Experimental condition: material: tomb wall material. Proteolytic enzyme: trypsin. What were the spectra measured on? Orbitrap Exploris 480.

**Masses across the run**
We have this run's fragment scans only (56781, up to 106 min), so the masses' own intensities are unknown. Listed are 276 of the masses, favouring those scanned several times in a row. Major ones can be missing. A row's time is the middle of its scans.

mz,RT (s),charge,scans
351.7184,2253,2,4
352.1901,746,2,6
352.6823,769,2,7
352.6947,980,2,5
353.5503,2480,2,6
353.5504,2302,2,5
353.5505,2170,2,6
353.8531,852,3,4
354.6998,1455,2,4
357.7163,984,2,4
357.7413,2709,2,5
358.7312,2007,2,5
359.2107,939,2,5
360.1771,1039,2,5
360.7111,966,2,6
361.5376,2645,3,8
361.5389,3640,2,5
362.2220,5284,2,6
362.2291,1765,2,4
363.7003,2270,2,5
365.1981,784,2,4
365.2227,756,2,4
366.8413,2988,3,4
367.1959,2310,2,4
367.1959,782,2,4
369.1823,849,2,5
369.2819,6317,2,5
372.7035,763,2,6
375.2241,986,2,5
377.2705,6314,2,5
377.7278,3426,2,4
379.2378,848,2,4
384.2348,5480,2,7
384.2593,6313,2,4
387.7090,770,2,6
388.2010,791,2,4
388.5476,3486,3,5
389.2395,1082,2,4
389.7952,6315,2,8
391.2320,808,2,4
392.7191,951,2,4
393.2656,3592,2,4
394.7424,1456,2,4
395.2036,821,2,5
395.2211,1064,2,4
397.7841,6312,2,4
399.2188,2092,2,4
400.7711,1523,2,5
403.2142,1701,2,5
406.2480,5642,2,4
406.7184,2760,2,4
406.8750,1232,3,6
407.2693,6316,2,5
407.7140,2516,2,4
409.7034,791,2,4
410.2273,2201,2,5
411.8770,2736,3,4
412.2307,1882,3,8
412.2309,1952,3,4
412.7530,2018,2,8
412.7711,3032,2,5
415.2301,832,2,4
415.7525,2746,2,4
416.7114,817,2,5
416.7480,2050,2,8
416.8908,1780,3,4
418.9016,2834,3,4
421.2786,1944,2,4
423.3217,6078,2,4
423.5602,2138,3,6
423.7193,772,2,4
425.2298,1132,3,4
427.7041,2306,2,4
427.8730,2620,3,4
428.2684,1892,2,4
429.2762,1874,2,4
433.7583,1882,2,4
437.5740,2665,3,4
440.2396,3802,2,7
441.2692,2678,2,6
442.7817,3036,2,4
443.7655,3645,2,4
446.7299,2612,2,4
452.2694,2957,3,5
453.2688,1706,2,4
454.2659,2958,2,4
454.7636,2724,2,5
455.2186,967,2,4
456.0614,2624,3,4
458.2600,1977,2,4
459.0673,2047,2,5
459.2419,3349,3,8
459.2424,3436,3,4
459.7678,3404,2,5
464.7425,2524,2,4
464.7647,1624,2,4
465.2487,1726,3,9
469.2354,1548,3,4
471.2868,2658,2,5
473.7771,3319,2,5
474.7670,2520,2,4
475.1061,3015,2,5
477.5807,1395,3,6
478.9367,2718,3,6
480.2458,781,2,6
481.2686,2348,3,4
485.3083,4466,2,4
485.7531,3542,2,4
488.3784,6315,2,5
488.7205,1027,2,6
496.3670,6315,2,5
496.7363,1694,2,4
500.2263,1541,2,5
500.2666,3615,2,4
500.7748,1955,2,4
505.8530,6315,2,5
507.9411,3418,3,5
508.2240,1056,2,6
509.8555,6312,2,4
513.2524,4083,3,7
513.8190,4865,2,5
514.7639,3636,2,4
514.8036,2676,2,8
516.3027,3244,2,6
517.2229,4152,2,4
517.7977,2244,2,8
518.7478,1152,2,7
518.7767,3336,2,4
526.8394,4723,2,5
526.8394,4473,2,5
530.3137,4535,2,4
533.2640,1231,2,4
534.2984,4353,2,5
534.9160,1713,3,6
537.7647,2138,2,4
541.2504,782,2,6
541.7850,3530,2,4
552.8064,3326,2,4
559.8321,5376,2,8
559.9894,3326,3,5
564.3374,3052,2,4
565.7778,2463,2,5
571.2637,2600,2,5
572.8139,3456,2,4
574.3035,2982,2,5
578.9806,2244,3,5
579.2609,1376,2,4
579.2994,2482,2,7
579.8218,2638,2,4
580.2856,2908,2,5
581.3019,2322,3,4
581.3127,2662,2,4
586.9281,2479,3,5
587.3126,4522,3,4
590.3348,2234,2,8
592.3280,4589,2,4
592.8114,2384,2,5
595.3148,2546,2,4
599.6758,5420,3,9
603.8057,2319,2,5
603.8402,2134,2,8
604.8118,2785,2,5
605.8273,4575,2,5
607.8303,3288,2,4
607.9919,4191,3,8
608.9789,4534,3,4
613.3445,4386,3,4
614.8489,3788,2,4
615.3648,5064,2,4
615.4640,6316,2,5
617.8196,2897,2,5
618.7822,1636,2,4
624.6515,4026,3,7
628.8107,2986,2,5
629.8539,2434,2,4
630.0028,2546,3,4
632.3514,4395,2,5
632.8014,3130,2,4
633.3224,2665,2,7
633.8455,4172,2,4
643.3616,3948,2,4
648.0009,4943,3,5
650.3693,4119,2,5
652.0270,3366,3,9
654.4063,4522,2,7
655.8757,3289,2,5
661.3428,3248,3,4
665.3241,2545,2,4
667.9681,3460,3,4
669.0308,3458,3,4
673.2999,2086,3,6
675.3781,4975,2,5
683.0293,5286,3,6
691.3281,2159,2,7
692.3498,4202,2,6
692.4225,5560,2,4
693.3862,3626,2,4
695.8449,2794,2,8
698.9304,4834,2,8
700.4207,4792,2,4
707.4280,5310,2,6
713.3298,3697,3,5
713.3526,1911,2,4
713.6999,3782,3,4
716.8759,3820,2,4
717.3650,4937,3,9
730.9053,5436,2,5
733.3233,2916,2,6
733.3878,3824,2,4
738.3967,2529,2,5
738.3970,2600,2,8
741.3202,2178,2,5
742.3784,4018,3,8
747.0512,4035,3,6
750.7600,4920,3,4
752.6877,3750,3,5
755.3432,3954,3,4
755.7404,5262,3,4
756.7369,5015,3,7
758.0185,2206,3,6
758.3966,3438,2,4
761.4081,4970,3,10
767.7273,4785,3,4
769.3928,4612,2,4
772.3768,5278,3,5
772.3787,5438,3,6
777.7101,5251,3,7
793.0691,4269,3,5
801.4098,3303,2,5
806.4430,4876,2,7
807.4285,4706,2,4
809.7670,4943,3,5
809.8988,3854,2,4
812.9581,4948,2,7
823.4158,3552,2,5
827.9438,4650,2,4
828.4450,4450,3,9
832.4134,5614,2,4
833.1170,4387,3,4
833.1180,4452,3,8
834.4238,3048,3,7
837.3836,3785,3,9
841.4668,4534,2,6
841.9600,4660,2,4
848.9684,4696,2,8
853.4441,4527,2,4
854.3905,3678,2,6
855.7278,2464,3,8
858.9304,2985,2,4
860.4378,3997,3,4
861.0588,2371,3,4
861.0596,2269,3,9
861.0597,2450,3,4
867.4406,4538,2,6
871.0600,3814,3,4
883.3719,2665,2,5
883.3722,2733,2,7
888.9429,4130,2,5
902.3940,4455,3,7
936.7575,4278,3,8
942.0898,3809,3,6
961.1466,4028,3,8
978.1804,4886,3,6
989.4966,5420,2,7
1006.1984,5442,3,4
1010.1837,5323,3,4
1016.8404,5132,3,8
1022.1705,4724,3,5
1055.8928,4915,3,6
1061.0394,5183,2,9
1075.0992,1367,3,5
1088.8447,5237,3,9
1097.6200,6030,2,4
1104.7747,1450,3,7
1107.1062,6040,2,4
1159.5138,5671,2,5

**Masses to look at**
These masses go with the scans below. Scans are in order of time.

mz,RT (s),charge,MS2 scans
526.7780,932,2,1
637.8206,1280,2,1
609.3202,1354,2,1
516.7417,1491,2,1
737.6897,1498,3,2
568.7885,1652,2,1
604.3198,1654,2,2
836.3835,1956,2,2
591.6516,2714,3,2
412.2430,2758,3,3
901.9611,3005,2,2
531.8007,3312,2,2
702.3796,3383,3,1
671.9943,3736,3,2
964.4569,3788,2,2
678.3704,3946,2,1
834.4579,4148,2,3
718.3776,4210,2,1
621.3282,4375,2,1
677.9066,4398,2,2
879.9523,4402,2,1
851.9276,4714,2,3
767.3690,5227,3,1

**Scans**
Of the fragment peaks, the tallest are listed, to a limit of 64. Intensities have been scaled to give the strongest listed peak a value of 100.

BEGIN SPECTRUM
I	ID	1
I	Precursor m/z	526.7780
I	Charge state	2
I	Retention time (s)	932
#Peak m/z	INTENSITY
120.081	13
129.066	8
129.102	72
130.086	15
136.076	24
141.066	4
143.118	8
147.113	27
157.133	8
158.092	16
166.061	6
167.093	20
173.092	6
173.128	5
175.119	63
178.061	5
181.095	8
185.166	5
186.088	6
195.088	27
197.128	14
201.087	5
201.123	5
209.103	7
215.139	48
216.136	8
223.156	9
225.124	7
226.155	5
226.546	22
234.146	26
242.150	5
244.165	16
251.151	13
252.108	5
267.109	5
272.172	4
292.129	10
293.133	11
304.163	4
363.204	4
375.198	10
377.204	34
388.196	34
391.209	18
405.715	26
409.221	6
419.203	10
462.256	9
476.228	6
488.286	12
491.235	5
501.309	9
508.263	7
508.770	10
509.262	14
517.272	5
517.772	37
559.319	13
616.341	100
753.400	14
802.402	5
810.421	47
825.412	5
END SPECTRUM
Candidate peptides:
#1 EIGHGALAER - fairly high
Marked peaks:
175.119	y1
304.163	y2
375.198	y3
488.286	y4
559.319	y5
616.341	y6
753.400	y7
377.204	y7++
810.421	y8
405.715	y8++
462.256	y9++
158.092	y1-NH3
225.124	b2-H2O
419.203	b4-H2O
476.228	b5-H2O
215.139	a2
517.772	precursor-H2O++
129.066	int GA
167.093	int GH-CO
173.092	int AE-CO
195.088	int GH
201.087	int AE
242.150	int GAL
252.108	int GHG

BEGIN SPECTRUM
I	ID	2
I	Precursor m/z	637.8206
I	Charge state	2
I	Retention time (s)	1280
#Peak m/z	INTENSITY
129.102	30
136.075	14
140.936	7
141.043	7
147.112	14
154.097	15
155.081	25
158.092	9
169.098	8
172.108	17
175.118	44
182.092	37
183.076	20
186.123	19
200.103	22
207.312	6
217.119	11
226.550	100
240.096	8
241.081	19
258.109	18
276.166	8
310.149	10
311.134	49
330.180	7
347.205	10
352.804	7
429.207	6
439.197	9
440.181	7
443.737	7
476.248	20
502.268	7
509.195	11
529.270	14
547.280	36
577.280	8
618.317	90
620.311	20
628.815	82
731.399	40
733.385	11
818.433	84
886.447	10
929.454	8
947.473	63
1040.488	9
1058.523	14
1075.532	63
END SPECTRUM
Candidate peptides:
#1 QAQESIAAEATR - high
Marked peaks:
175.118	y1
276.166	y2
347.205	y3
476.248	y4
547.280	y5
618.317	y6
731.399	y7
818.433	y8
947.473	y9
1075.532	y10
200.103	b2
158.092	y1-NH3
330.180	y3-NH3
529.270	y5-H2O
929.454	y9-H2O
182.092	b2-H2O
183.076	b2-NH3
310.149	b3-H2O
311.134	b3-NH3
439.197	b4-H2O
440.181	b4-NH3
172.108	a2
628.815	precursor-H2O++
240.096	int QE-H2O
258.109	int QE

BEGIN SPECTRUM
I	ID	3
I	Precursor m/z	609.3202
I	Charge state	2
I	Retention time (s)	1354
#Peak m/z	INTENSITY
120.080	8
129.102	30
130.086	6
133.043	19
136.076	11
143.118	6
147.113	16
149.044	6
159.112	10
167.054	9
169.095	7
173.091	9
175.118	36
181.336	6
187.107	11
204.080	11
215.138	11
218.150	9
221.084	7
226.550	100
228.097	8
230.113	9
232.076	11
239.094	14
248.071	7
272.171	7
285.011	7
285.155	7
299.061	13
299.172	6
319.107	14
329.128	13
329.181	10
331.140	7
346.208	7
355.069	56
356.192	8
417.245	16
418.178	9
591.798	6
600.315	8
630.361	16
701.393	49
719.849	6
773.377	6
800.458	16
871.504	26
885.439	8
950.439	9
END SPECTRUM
Candidate peptides:
#1 VSC(+57.02)AVANVAQAK - high
Marked peaks:
147.113	y1
218.150	y2
346.208	y3
417.245	y4
630.361	y6
701.393	y7
800.458	y8
871.504	y9
187.107	b2
418.178	b4
129.102	y1-H2O
130.086	y1-NH3
329.181	y3-NH3
169.095	b2-H2O
329.128	b3-H2O
159.112	a2
600.315	precursor-H2O++
285.155	int VAN
299.172	int VAQ
319.107	int SC(+57.02)A
331.140	int C(+57.02)AV
356.192	int AVAN
133.043	imm. C(cam)

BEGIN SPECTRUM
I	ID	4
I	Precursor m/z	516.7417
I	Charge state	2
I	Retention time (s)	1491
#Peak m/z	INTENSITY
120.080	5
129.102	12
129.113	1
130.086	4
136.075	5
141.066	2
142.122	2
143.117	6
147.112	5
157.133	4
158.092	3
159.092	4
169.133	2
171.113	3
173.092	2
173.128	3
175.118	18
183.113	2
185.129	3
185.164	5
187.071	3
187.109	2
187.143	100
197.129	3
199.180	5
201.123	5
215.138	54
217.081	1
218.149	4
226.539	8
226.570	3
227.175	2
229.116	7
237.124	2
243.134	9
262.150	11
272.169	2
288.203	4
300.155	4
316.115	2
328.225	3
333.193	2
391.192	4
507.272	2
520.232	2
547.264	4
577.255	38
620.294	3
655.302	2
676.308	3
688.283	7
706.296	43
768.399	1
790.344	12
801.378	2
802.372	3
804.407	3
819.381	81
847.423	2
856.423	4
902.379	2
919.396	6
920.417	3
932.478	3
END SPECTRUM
Candidate peptides:
#1 LENEGWER - fairly high
Marked peaks:
175.118	y1
547.264	y4
676.308	y5
790.344	y6
919.396	y7
243.134	b2
158.092	y1-NH3
902.379	y7-NH3
215.138	a2
129.113	imm. R
159.092	imm. W
Likely also present: TLLEGEESR, 2+, precursor 517.26. Ions: y2 262.150, b3 328.225, y3 391.192, y4 520.232, y5 577.255, y6 706.296, y7 819.381

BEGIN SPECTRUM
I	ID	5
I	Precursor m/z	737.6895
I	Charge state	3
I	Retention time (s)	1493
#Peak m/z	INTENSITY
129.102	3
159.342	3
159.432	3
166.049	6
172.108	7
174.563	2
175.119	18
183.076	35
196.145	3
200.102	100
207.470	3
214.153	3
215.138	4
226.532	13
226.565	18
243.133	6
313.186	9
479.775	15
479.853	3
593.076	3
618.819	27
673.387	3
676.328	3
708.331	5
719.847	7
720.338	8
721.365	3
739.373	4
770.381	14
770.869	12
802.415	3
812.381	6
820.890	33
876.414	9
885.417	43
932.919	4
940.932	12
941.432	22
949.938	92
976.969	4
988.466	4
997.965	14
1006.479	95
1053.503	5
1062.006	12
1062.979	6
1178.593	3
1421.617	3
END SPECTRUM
Candidate peptides:
#1 AQIEETTSDYDREKLQER - high
Marked peaks:
175.119	y1
479.775	y7++
618.819	y9++
676.328	y10++
719.847	y11++
820.890	y13++
885.417	y14++
949.938	y15++
1006.479	y16++
200.102	b2
313.186	b3
812.381	y13-NH3++
876.414	y14-H2O++
940.932	y15-H2O++
941.432	y15-NH3++
997.965	y16-NH3++
183.076	b2-NH3
172.108	a2
215.138	int IE-CO
243.133	int IE

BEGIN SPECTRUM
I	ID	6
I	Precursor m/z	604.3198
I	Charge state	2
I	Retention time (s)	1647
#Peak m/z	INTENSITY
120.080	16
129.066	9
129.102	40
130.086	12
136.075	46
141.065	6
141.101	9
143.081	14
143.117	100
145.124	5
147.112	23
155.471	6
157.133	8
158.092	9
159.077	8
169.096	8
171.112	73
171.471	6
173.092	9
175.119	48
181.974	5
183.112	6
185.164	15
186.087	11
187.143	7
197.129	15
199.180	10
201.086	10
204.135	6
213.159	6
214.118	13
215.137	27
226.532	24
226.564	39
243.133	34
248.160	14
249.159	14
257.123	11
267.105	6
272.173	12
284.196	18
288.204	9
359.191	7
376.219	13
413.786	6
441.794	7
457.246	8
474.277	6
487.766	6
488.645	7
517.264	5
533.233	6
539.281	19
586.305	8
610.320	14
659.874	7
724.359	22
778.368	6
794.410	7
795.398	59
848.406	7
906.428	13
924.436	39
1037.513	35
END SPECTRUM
Candidate peptides:
#1 AVLEANAYQTK - high
Marked peaks:
147.112	y1
248.160	y2
376.219	y3
539.281	y4
610.320	y5
724.359	y6
795.398	y7
924.436	y8
1037.513	y9
171.112	b2
284.196	b3
129.102	y1-H2O
130.086	y1-NH3
359.191	y3-NH3
778.368	y7-NH3
906.428	y8-H2O
143.117	a2
158.092	int AN-CO
173.092	int EA-CO
185.164	int VL-CO
186.087	int AN
201.086	int EA
213.159	int VL
215.137	int LE-CO
243.133	int LE
257.123	int ANA
136.075	imm. Y

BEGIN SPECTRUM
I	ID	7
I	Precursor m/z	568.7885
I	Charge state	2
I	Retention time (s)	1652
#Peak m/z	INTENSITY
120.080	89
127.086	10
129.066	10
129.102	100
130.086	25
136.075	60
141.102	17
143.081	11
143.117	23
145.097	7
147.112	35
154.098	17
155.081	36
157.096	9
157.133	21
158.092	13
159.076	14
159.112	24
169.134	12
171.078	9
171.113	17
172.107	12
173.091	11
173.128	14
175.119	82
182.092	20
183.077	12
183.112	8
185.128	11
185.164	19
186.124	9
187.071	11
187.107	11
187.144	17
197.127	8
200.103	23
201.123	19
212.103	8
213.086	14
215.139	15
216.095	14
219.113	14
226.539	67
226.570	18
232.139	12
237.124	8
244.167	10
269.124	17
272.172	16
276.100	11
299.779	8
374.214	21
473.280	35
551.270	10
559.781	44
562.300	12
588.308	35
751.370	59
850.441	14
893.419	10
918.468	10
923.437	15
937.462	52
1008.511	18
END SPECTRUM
Candidate peptides:
#1 QASVYDVAQR - high
Marked peaks:
175.119	y1
374.214	y3
473.280	y4
588.308	y5
751.370	y6
850.441	y7
937.462	y8
1008.511	y9
200.103	b2
158.092	y1-NH3
182.092	b2-H2O
183.077	b2-NH3
269.124	b3-H2O
172.107	a2
559.781	precursor-H2O++
136.075	imm. Y

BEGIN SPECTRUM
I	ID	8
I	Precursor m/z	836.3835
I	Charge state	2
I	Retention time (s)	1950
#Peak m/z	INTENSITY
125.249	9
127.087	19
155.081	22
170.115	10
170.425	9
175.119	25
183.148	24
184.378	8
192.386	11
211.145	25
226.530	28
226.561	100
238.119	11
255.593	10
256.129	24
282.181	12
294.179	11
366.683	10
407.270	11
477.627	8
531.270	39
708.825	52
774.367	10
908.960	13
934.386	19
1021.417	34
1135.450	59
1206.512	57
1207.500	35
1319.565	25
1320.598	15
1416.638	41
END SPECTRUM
Candidate peptides:
#1 GPTPLANSC(+57.02)NEPC(+57.02)VR - high
Marked peaks:
175.119	y1
531.270	y4
774.367	y6
934.386	y7
1021.417	y8
1135.450	y9
1206.512	y10
1319.565	y11
1416.638	y12
708.825	y12++
155.081	b2
256.129	b3
238.119	b3-H2O
127.087	a2
183.148	int PL-CO
211.145	int PL
282.181	int PLA

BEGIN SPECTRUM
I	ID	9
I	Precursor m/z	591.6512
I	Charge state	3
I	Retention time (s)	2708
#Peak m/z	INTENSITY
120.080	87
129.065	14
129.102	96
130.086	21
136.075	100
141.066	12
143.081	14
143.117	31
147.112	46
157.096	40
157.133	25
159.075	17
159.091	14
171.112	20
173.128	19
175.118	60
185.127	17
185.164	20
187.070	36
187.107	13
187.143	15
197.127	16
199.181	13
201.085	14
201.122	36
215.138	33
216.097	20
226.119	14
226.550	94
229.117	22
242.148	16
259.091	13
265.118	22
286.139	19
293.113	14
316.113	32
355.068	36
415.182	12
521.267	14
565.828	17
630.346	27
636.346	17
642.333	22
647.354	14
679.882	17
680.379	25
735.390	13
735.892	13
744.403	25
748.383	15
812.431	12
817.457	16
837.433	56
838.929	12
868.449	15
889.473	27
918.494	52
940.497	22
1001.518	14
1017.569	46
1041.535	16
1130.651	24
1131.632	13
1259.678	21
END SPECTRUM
Candidate peptides:
#1 VGEEVEIVGIRETSQK - high
Marked peaks:
147.112	y1
748.383	y6
918.494	y8
1017.569	y9
1130.651	y10
565.828	y10++
1259.678	y11
630.346	y11++
679.882	y12++
744.403	y13++
837.433	y15++
157.096	b2
286.139	b3
415.182	b4
130.086	y1-NH3
735.390	y13-H2O++
735.892	y13-NH3++
129.102	a2
316.113	int GEE
680.379	y12++ 13C

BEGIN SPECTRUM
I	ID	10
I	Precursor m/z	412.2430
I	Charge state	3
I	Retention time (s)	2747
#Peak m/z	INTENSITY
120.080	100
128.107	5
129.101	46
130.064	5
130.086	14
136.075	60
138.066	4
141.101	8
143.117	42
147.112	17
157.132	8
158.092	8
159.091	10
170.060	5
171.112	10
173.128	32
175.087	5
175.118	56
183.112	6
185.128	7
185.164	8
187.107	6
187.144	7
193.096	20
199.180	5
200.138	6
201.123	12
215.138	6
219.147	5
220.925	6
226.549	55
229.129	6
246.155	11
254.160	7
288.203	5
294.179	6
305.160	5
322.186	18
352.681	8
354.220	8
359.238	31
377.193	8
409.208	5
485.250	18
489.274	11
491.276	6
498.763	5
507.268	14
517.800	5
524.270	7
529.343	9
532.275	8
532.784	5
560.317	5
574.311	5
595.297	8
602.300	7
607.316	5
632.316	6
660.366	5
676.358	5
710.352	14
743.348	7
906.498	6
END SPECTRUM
Candidate peptides:
#1 TVKFETGLLAR - high
Marked peaks:
175.118	y1
246.155	y2
359.238	y3
529.343	y5
906.498	y8
517.800	y9++
201.123	b2
158.092	y1-NH3
229.129	y2-NH3
183.112	b2-H2O
173.128	a2
120.080	imm. F
Likely also present: GYRPQFYFR, 3+, precursor 411.88. Ions: y2 322.186, b3 377.193, y3 485.250, b5 602.300, y4 632.316

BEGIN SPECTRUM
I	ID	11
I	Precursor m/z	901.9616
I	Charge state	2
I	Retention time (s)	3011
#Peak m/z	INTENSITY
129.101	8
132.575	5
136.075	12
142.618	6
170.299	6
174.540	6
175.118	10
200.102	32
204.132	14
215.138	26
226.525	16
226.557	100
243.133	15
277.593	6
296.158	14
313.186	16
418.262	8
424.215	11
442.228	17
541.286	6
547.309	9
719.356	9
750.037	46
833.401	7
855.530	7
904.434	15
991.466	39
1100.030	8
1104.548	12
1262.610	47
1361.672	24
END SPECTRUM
Candidate peptides:
#1 EIAQVGTISANGDETIGK - high
Marked peaks:
204.132	y2
418.262	y4
547.309	y5
719.356	y7
833.401	y8
904.434	y9
991.466	y10
1104.548	y11
1262.610	y13
1361.672	y14
243.133	b2
442.228	b4
129.101	y1-H2O
296.158	b3-H2O
424.215	b4-H2O
215.138	a2
200.102	int AQ
313.186	int IAQ

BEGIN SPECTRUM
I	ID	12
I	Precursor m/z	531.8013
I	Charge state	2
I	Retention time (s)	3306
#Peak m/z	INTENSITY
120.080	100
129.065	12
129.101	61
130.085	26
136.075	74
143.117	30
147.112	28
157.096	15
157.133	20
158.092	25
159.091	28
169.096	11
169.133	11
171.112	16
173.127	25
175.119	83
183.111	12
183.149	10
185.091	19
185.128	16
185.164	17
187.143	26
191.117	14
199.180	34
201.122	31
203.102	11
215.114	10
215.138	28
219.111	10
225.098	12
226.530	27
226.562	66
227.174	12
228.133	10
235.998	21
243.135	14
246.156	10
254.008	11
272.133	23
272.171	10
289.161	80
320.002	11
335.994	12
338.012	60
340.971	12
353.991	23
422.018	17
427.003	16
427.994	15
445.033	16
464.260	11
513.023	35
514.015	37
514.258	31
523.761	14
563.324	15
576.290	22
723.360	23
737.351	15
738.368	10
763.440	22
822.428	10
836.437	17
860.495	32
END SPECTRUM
Candidate peptides:
#1 TTPSIVAFAR - fairly high
Marked peaks:
175.119	y1
246.156	y2
464.260	y4
563.324	y5
763.440	y7
860.495	y8
203.102	b2
158.092	y1-NH3
185.091	b2-H2O
120.080	imm. F

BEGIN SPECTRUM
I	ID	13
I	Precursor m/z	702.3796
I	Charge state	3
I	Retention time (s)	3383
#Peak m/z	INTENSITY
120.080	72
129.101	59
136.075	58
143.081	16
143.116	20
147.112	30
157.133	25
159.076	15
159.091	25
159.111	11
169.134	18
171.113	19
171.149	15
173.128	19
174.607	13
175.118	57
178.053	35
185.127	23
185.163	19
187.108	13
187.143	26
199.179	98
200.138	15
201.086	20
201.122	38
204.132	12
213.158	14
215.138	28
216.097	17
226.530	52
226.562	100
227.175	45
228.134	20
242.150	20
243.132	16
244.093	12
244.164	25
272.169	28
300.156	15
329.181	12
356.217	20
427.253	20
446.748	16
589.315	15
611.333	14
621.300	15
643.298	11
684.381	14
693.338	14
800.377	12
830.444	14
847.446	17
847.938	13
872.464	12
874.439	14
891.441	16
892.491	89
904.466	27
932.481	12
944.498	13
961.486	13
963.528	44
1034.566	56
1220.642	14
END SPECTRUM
Candidate peptides:
#1 IIEAVETESVAAPALTHTPR - fairly high
Marked peaks:
175.118	y1
272.169	y2
892.491	y8
446.748	y8++
963.528	y9
1034.566	y10
227.175	b2
356.217	b3
427.253	b4
199.179	a2
242.150	int VAA
300.156	int EAV
329.181	int SVAA

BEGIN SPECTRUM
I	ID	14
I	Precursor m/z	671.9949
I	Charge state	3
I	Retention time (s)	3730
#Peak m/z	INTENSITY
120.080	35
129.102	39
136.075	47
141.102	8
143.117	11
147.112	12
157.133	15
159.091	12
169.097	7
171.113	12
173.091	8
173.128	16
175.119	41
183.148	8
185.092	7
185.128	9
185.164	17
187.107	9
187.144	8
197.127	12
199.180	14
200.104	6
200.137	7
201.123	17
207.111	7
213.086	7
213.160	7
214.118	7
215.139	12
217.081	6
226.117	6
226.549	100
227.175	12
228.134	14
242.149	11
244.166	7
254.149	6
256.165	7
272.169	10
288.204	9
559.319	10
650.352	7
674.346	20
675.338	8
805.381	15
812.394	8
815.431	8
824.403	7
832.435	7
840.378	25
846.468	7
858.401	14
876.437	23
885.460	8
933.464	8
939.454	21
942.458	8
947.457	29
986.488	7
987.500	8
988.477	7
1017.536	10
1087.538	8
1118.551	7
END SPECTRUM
Candidate peptides:
#1 VNRPDEEVQAAMDEAALR - high
Marked peaks:
175.119	y1
288.204	y2
559.319	y5
674.346	y6
805.381	y7
876.437	y8
947.457	y9
214.118	b2
840.378	b7
939.454	b8
858.401	y8-H2O
812.394	a7
256.165	int AAL

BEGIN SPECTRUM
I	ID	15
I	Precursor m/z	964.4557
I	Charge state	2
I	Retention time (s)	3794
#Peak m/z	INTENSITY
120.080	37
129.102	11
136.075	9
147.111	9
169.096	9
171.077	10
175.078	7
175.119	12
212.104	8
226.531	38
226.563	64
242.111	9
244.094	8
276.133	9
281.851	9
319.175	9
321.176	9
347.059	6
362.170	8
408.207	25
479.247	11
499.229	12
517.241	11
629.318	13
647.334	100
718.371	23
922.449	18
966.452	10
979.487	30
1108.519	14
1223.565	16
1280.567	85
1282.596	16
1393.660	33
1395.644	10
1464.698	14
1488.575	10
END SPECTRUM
Candidate peptides:
#1 AGFSTALGDEGGFAPAASSSK - high
Marked peaks:
147.111	y1
321.176	y3
408.207	y4
479.247	y5
647.334	y7
718.371	y8
922.449	y10
979.487	y11
1108.519	y12
1223.565	y13
1280.567	y14
1393.660	y15
1464.698	y16
276.133	b3
129.102	y1-H2O
629.318	y7-H2O
517.241	b6-H2O
169.096	int AP
244.094	int EGG
120.080	imm. F

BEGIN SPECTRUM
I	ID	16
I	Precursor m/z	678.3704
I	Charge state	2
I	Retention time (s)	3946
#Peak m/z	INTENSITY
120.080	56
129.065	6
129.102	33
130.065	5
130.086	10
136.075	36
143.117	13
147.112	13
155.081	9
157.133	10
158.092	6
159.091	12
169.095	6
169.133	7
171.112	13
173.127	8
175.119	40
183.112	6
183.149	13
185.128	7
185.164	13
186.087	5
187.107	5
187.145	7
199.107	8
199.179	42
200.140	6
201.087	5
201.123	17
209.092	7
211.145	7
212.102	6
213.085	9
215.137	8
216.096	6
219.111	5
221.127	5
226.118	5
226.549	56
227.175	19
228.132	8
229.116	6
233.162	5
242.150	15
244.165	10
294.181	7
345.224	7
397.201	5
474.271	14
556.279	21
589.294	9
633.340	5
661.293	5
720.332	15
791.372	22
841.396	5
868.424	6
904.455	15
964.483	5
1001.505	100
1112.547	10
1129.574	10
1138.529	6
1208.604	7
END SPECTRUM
Candidate peptides:
#1 LIQPIAMDEGLR - high
Marked peaks:
175.119	y1
345.224	y3
474.271	y4
589.294	y5
720.332	y6
791.372	y7
904.455	y8
1001.505	y9
1129.574	y10
227.175	b2
158.092	y1-NH3
1112.547	y10-NH3
556.279	y10-H2O++
199.179	a2

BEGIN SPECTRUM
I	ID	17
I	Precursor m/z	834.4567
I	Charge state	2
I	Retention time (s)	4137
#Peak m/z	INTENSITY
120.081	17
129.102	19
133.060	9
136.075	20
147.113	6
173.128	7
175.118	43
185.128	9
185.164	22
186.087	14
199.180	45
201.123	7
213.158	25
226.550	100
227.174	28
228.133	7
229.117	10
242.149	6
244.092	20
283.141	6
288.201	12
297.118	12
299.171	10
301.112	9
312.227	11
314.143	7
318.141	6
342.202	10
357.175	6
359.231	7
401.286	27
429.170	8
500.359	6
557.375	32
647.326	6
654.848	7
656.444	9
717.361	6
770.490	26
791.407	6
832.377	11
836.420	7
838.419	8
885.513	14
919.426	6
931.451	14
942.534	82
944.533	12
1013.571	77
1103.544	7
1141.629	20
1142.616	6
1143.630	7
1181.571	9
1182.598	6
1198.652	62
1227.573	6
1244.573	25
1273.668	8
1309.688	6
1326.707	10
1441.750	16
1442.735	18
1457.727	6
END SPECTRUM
Candidate peptides:
#1 LLDQGQAGDNVGLLVR - high
Marked peaks:
175.118	y1
500.359	y4
557.375	y5
656.444	y6
770.490	y7
885.513	y8
942.534	y9
1013.571	y10
1141.629	y11
1198.652	y12
1326.707	y13
227.174	b2
342.202	b3
1309.688	y13-NH3
654.848	y13-H2O++
199.180	a2
185.164	int LV-CO
186.087	int QG
201.123	int LD-CO
213.158	int LV
229.117	int LD
244.092	int DQ
301.112	int DQG
314.143	int QGQ
357.175	int LDQ
429.170	int DQGQ

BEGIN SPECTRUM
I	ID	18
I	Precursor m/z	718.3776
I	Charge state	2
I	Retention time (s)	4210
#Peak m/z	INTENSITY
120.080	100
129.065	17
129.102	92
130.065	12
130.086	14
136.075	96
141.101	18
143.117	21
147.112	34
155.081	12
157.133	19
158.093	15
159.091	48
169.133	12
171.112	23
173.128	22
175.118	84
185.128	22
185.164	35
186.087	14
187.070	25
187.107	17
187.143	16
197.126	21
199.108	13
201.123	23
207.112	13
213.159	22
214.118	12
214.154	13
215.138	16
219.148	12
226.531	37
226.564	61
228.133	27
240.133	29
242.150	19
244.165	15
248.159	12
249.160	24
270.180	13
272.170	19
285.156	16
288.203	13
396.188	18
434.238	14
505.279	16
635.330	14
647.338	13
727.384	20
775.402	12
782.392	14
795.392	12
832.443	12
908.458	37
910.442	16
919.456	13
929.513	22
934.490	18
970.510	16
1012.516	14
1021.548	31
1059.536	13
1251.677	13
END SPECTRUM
Candidate peptides:
#1 EGVQIFQQAWTK at M+1 - high
Marked peaks:
147.112	y1
248.159	y2
434.238	y3
505.279	y4
908.458	y7
1021.548	y8
187.070	b2
129.102	y1-H2O
130.086	y1-NH3
396.188	b4-H2O
285.156	int GVQ
120.080	imm. F
159.091	imm. W

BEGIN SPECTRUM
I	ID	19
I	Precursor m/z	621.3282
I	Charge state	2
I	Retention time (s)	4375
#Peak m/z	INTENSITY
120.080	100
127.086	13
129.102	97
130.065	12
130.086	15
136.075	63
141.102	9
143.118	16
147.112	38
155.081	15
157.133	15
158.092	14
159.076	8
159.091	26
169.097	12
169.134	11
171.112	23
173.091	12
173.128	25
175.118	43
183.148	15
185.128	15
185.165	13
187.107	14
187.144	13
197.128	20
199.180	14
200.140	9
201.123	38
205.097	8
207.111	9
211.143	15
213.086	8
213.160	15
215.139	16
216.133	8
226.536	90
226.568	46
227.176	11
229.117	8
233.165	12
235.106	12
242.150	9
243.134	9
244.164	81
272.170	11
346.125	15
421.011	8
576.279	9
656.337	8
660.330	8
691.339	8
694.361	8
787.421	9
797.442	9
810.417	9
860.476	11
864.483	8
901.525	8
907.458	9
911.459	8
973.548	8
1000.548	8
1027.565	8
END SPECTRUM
Candidate peptides: none found

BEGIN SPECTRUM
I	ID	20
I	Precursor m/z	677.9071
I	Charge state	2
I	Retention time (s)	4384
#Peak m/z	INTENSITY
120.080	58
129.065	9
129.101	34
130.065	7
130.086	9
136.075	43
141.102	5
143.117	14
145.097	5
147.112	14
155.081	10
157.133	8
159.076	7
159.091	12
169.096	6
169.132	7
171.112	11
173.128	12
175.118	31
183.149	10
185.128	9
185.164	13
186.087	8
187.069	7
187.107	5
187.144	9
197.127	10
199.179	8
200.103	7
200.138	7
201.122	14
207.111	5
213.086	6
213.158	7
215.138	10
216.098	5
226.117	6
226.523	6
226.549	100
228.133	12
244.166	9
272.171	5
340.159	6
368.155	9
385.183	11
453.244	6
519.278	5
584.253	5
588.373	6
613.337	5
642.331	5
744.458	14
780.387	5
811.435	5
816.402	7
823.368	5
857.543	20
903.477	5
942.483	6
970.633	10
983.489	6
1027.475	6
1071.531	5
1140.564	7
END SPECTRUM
Candidate peptides:
#1 AGANAILGVSLAVAK - high
Marked peaks:
147.112	y1
588.373	y6
744.458	y8
857.543	y9
970.633	y10
129.065	b2
200.103	b3
385.183	b5
129.101	y1-H2O
130.086	y1-NH3
200.138	y2-H2O
201.122	y2-NH3
368.155	b5-NH3

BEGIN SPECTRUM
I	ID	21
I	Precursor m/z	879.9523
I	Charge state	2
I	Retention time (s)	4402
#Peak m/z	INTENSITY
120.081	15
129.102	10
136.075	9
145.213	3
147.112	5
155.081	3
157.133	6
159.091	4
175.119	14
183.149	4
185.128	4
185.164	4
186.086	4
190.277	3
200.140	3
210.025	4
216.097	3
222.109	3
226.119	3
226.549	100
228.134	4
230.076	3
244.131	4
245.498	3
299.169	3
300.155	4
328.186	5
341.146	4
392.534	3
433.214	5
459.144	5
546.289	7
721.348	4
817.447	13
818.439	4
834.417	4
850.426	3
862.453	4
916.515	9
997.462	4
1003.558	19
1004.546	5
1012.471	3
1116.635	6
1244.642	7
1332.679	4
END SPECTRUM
Candidate peptides:
#1 AINDNDLSVTAVLSGNR - high
Marked peaks:
175.119	y1
433.214	y4
546.289	y5
817.447	y8
916.515	y9
1003.558	y10
1116.635	y11
185.128	b2
299.169	b3
157.133	a2
459.144	int NDND

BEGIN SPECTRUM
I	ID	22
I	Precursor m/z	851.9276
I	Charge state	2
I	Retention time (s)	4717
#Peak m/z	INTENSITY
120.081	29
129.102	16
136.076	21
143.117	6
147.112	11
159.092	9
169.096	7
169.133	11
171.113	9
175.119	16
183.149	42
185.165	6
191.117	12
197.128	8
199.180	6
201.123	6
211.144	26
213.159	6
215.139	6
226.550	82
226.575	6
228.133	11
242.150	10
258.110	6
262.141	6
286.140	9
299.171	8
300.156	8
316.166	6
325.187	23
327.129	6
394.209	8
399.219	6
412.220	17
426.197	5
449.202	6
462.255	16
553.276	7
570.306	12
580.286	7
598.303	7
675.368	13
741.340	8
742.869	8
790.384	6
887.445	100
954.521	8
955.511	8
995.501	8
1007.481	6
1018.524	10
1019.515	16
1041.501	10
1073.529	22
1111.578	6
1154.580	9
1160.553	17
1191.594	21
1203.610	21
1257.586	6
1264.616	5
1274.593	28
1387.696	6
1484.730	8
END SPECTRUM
Candidate peptides:
#1 FAPLNSWPDNVSLDK - medium
#2 FAPINSWPDNVSLDK - very low
Marked peaks, taking the likeliest candidate:
147.112	y1
262.141	y2
462.255	y4
675.368	y6
790.384	y7
887.445	y8
1073.529	y9
1160.553	y10
1274.593	y11
1387.696	y12
1484.730	y13
742.869	y13++
316.166	b3
129.102	y1-H2O
1257.586	y11-NH3
191.117	a2
325.187	int PLN
327.129	int PDN
412.220	int PLNS
426.197	int PDNV
120.081	imm. F
159.092	imm. W

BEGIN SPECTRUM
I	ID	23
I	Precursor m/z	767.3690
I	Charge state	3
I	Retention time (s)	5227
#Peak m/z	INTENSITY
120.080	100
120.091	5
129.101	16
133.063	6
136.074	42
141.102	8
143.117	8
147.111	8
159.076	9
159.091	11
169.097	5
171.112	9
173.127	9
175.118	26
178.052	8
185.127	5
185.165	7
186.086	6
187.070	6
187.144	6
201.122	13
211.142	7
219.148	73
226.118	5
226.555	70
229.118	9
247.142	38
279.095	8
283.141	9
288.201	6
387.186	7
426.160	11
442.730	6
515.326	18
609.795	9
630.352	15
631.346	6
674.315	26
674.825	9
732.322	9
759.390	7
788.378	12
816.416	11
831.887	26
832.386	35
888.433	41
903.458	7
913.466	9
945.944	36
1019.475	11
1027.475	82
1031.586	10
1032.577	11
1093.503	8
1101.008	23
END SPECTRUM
Candidate peptides:
#1 VFYDLSIDEMRDADDLINR - high
Marked peaks:
175.118	y1
515.326	y4
630.352	y5
816.416	y7
609.795	y10++
674.315	y11++
788.378	y13++
831.887	y14++
888.433	y15++
945.944	y16++
1027.475	y17++
1101.008	y18++
247.142	b2
219.148	a2
159.076	int DA-CO
173.127	int LS-CO
187.070	int DA
201.122	int LS
229.118	int DL
279.095	int YD
120.080	imm. F
136.074	imm. Y
832.386	y14++ 13C

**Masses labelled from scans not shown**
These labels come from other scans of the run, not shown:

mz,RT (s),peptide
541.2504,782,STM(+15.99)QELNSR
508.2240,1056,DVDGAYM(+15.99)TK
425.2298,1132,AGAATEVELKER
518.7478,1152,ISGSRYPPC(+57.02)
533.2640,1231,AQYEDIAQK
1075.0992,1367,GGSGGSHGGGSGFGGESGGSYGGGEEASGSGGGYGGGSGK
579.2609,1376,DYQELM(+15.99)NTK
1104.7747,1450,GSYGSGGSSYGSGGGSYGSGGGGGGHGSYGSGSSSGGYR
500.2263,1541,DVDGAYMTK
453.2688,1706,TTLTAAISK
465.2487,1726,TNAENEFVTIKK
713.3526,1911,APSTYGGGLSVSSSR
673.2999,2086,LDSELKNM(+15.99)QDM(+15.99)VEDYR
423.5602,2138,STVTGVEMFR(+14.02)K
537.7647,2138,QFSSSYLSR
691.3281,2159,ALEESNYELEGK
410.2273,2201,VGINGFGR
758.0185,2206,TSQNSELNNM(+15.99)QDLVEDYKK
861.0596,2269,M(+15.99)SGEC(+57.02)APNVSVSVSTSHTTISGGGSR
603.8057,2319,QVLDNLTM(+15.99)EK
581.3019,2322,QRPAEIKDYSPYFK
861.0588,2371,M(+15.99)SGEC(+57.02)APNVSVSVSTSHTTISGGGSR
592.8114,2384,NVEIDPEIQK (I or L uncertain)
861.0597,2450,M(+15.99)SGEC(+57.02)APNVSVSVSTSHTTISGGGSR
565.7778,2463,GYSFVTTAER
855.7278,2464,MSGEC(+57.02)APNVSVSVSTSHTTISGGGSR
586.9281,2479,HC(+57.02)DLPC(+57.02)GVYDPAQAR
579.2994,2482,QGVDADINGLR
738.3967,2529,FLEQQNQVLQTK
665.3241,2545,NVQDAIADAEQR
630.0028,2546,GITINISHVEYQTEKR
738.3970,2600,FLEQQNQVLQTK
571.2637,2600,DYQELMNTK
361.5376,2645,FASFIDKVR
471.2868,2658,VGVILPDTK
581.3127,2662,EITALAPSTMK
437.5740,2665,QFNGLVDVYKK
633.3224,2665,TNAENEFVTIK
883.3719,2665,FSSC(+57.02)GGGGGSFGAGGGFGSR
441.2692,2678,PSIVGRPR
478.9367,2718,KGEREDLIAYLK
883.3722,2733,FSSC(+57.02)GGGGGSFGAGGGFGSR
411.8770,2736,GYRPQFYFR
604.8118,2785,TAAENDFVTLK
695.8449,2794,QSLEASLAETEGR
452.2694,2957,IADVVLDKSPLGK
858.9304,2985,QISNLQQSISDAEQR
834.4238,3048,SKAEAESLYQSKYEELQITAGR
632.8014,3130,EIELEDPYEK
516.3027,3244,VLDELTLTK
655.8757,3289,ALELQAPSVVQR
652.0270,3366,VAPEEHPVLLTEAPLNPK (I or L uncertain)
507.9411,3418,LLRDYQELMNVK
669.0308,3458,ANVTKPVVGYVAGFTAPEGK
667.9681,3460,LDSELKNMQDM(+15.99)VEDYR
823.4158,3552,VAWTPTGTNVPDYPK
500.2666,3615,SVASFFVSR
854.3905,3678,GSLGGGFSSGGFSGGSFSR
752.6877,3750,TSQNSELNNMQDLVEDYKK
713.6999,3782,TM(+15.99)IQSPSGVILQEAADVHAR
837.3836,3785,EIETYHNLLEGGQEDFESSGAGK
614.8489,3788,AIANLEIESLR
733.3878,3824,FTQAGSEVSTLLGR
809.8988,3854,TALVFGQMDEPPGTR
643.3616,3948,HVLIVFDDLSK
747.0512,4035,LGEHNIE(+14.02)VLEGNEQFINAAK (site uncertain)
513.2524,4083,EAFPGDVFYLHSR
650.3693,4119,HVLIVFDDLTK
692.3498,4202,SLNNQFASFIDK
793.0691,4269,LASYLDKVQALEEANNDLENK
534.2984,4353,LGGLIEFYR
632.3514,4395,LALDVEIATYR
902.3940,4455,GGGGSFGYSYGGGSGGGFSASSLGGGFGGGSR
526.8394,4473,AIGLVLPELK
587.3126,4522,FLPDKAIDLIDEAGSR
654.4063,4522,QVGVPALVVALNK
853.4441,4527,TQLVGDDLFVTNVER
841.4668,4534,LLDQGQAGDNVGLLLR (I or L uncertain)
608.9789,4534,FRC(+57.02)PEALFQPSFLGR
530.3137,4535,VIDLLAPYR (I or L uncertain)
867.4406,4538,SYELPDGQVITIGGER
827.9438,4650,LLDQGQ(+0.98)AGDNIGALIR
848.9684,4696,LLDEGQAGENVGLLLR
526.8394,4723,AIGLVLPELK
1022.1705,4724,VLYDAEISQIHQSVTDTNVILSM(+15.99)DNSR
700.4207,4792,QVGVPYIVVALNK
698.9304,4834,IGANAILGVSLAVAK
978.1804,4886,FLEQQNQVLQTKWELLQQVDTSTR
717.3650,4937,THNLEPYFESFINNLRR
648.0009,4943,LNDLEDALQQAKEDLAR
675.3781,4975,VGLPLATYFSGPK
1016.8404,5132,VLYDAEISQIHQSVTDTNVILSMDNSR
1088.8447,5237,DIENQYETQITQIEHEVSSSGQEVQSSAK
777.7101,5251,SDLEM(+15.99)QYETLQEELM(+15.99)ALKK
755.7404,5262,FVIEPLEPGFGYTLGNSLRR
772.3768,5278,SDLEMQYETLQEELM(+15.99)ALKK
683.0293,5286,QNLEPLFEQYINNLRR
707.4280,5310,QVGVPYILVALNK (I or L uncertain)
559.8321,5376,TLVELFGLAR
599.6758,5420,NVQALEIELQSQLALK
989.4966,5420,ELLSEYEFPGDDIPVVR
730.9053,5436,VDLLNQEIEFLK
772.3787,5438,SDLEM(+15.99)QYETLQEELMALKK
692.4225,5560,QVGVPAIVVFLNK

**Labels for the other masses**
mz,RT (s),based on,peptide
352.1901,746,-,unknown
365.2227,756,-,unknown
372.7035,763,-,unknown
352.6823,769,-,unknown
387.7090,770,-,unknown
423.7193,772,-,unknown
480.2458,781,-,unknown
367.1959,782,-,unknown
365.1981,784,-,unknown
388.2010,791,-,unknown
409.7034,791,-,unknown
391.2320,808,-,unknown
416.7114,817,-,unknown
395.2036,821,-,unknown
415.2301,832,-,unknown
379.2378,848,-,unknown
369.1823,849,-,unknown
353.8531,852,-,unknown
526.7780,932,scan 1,EIGHGALAER
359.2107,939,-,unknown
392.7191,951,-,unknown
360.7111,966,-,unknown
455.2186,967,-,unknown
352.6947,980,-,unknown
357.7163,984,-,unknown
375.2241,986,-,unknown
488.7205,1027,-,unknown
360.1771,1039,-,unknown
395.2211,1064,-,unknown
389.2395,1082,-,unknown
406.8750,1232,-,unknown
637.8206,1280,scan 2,QAQESIAAEATR
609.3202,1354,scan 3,VSC(+57.02)AVANVAQAK
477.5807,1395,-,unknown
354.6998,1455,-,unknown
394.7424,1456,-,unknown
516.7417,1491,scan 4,LENEGWER
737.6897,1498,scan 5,AQIEETTSDYDREKLQER
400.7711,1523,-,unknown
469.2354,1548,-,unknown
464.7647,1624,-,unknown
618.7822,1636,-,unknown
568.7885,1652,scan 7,QASVYDVAQR
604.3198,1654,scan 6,AVLEANAYQTK
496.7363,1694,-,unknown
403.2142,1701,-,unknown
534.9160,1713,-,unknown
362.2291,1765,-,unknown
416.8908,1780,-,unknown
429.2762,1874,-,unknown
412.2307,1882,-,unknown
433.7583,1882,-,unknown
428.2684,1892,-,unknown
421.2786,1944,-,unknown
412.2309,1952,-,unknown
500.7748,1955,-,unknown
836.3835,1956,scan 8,GPTPLANSC(+57.02)NEPC(+57.02)VR
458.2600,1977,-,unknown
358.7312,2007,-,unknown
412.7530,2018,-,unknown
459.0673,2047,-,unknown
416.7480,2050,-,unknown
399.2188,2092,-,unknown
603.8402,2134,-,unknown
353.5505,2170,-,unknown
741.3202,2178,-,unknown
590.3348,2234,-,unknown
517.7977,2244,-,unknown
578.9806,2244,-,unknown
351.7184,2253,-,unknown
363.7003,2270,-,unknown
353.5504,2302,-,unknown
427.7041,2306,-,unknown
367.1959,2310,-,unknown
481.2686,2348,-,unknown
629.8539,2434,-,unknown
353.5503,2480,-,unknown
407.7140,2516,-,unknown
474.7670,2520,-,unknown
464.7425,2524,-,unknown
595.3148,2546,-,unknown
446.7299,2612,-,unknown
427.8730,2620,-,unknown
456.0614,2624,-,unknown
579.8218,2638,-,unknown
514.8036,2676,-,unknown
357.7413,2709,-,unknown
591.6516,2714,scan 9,VGEEVEIVGIRETSQK
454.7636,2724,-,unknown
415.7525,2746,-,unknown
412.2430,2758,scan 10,TVKFETGLLAR
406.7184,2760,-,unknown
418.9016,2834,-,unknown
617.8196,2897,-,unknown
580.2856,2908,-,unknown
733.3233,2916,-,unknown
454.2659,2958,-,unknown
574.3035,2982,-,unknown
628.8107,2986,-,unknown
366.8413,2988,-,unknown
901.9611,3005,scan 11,EIAQVGTISANGDETIGK
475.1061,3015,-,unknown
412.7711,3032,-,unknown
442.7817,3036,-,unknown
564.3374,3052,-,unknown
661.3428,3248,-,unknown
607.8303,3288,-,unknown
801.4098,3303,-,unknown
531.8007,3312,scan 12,TTPSIVAFAR
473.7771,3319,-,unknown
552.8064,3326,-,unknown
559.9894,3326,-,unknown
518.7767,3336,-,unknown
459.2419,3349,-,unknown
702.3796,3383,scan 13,IIEAVETESVAAPALTHTPR
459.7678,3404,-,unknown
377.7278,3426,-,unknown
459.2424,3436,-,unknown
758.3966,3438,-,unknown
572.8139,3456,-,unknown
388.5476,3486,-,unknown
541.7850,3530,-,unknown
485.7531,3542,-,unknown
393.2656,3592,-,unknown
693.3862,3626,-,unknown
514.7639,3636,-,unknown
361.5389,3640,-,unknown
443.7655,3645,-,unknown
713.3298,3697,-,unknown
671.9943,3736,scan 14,VNRPDEEVQAAMDEAALR
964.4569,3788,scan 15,AGFSTALGDEGGFAPAASSSK
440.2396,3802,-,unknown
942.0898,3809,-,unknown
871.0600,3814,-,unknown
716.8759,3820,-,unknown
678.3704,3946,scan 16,LIQPIAMDEGLR
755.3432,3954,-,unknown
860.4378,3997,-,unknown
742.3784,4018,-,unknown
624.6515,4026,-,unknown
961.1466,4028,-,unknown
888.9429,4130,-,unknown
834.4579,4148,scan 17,LLDQGQAGDNVGLLVR
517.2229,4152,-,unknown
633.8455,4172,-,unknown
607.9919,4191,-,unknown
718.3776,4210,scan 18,EGVQIFQQAWTK at M+1
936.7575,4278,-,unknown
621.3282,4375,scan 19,unknown
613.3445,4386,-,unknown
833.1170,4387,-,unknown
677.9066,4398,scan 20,AGANAILGVSLAVAK
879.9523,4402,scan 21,AINDNDLSVTAVLSGNR
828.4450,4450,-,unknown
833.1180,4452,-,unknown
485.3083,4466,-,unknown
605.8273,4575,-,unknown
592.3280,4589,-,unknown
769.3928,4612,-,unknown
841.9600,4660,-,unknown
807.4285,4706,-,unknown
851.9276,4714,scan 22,FAPLNSWPDNVSLDK (I or L uncertain)
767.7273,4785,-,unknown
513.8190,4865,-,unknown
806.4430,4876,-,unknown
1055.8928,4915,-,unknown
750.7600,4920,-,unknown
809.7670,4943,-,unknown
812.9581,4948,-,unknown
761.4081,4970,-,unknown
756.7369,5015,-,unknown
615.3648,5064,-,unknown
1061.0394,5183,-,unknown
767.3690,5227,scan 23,VFYDLSIDEMRDADDLINR
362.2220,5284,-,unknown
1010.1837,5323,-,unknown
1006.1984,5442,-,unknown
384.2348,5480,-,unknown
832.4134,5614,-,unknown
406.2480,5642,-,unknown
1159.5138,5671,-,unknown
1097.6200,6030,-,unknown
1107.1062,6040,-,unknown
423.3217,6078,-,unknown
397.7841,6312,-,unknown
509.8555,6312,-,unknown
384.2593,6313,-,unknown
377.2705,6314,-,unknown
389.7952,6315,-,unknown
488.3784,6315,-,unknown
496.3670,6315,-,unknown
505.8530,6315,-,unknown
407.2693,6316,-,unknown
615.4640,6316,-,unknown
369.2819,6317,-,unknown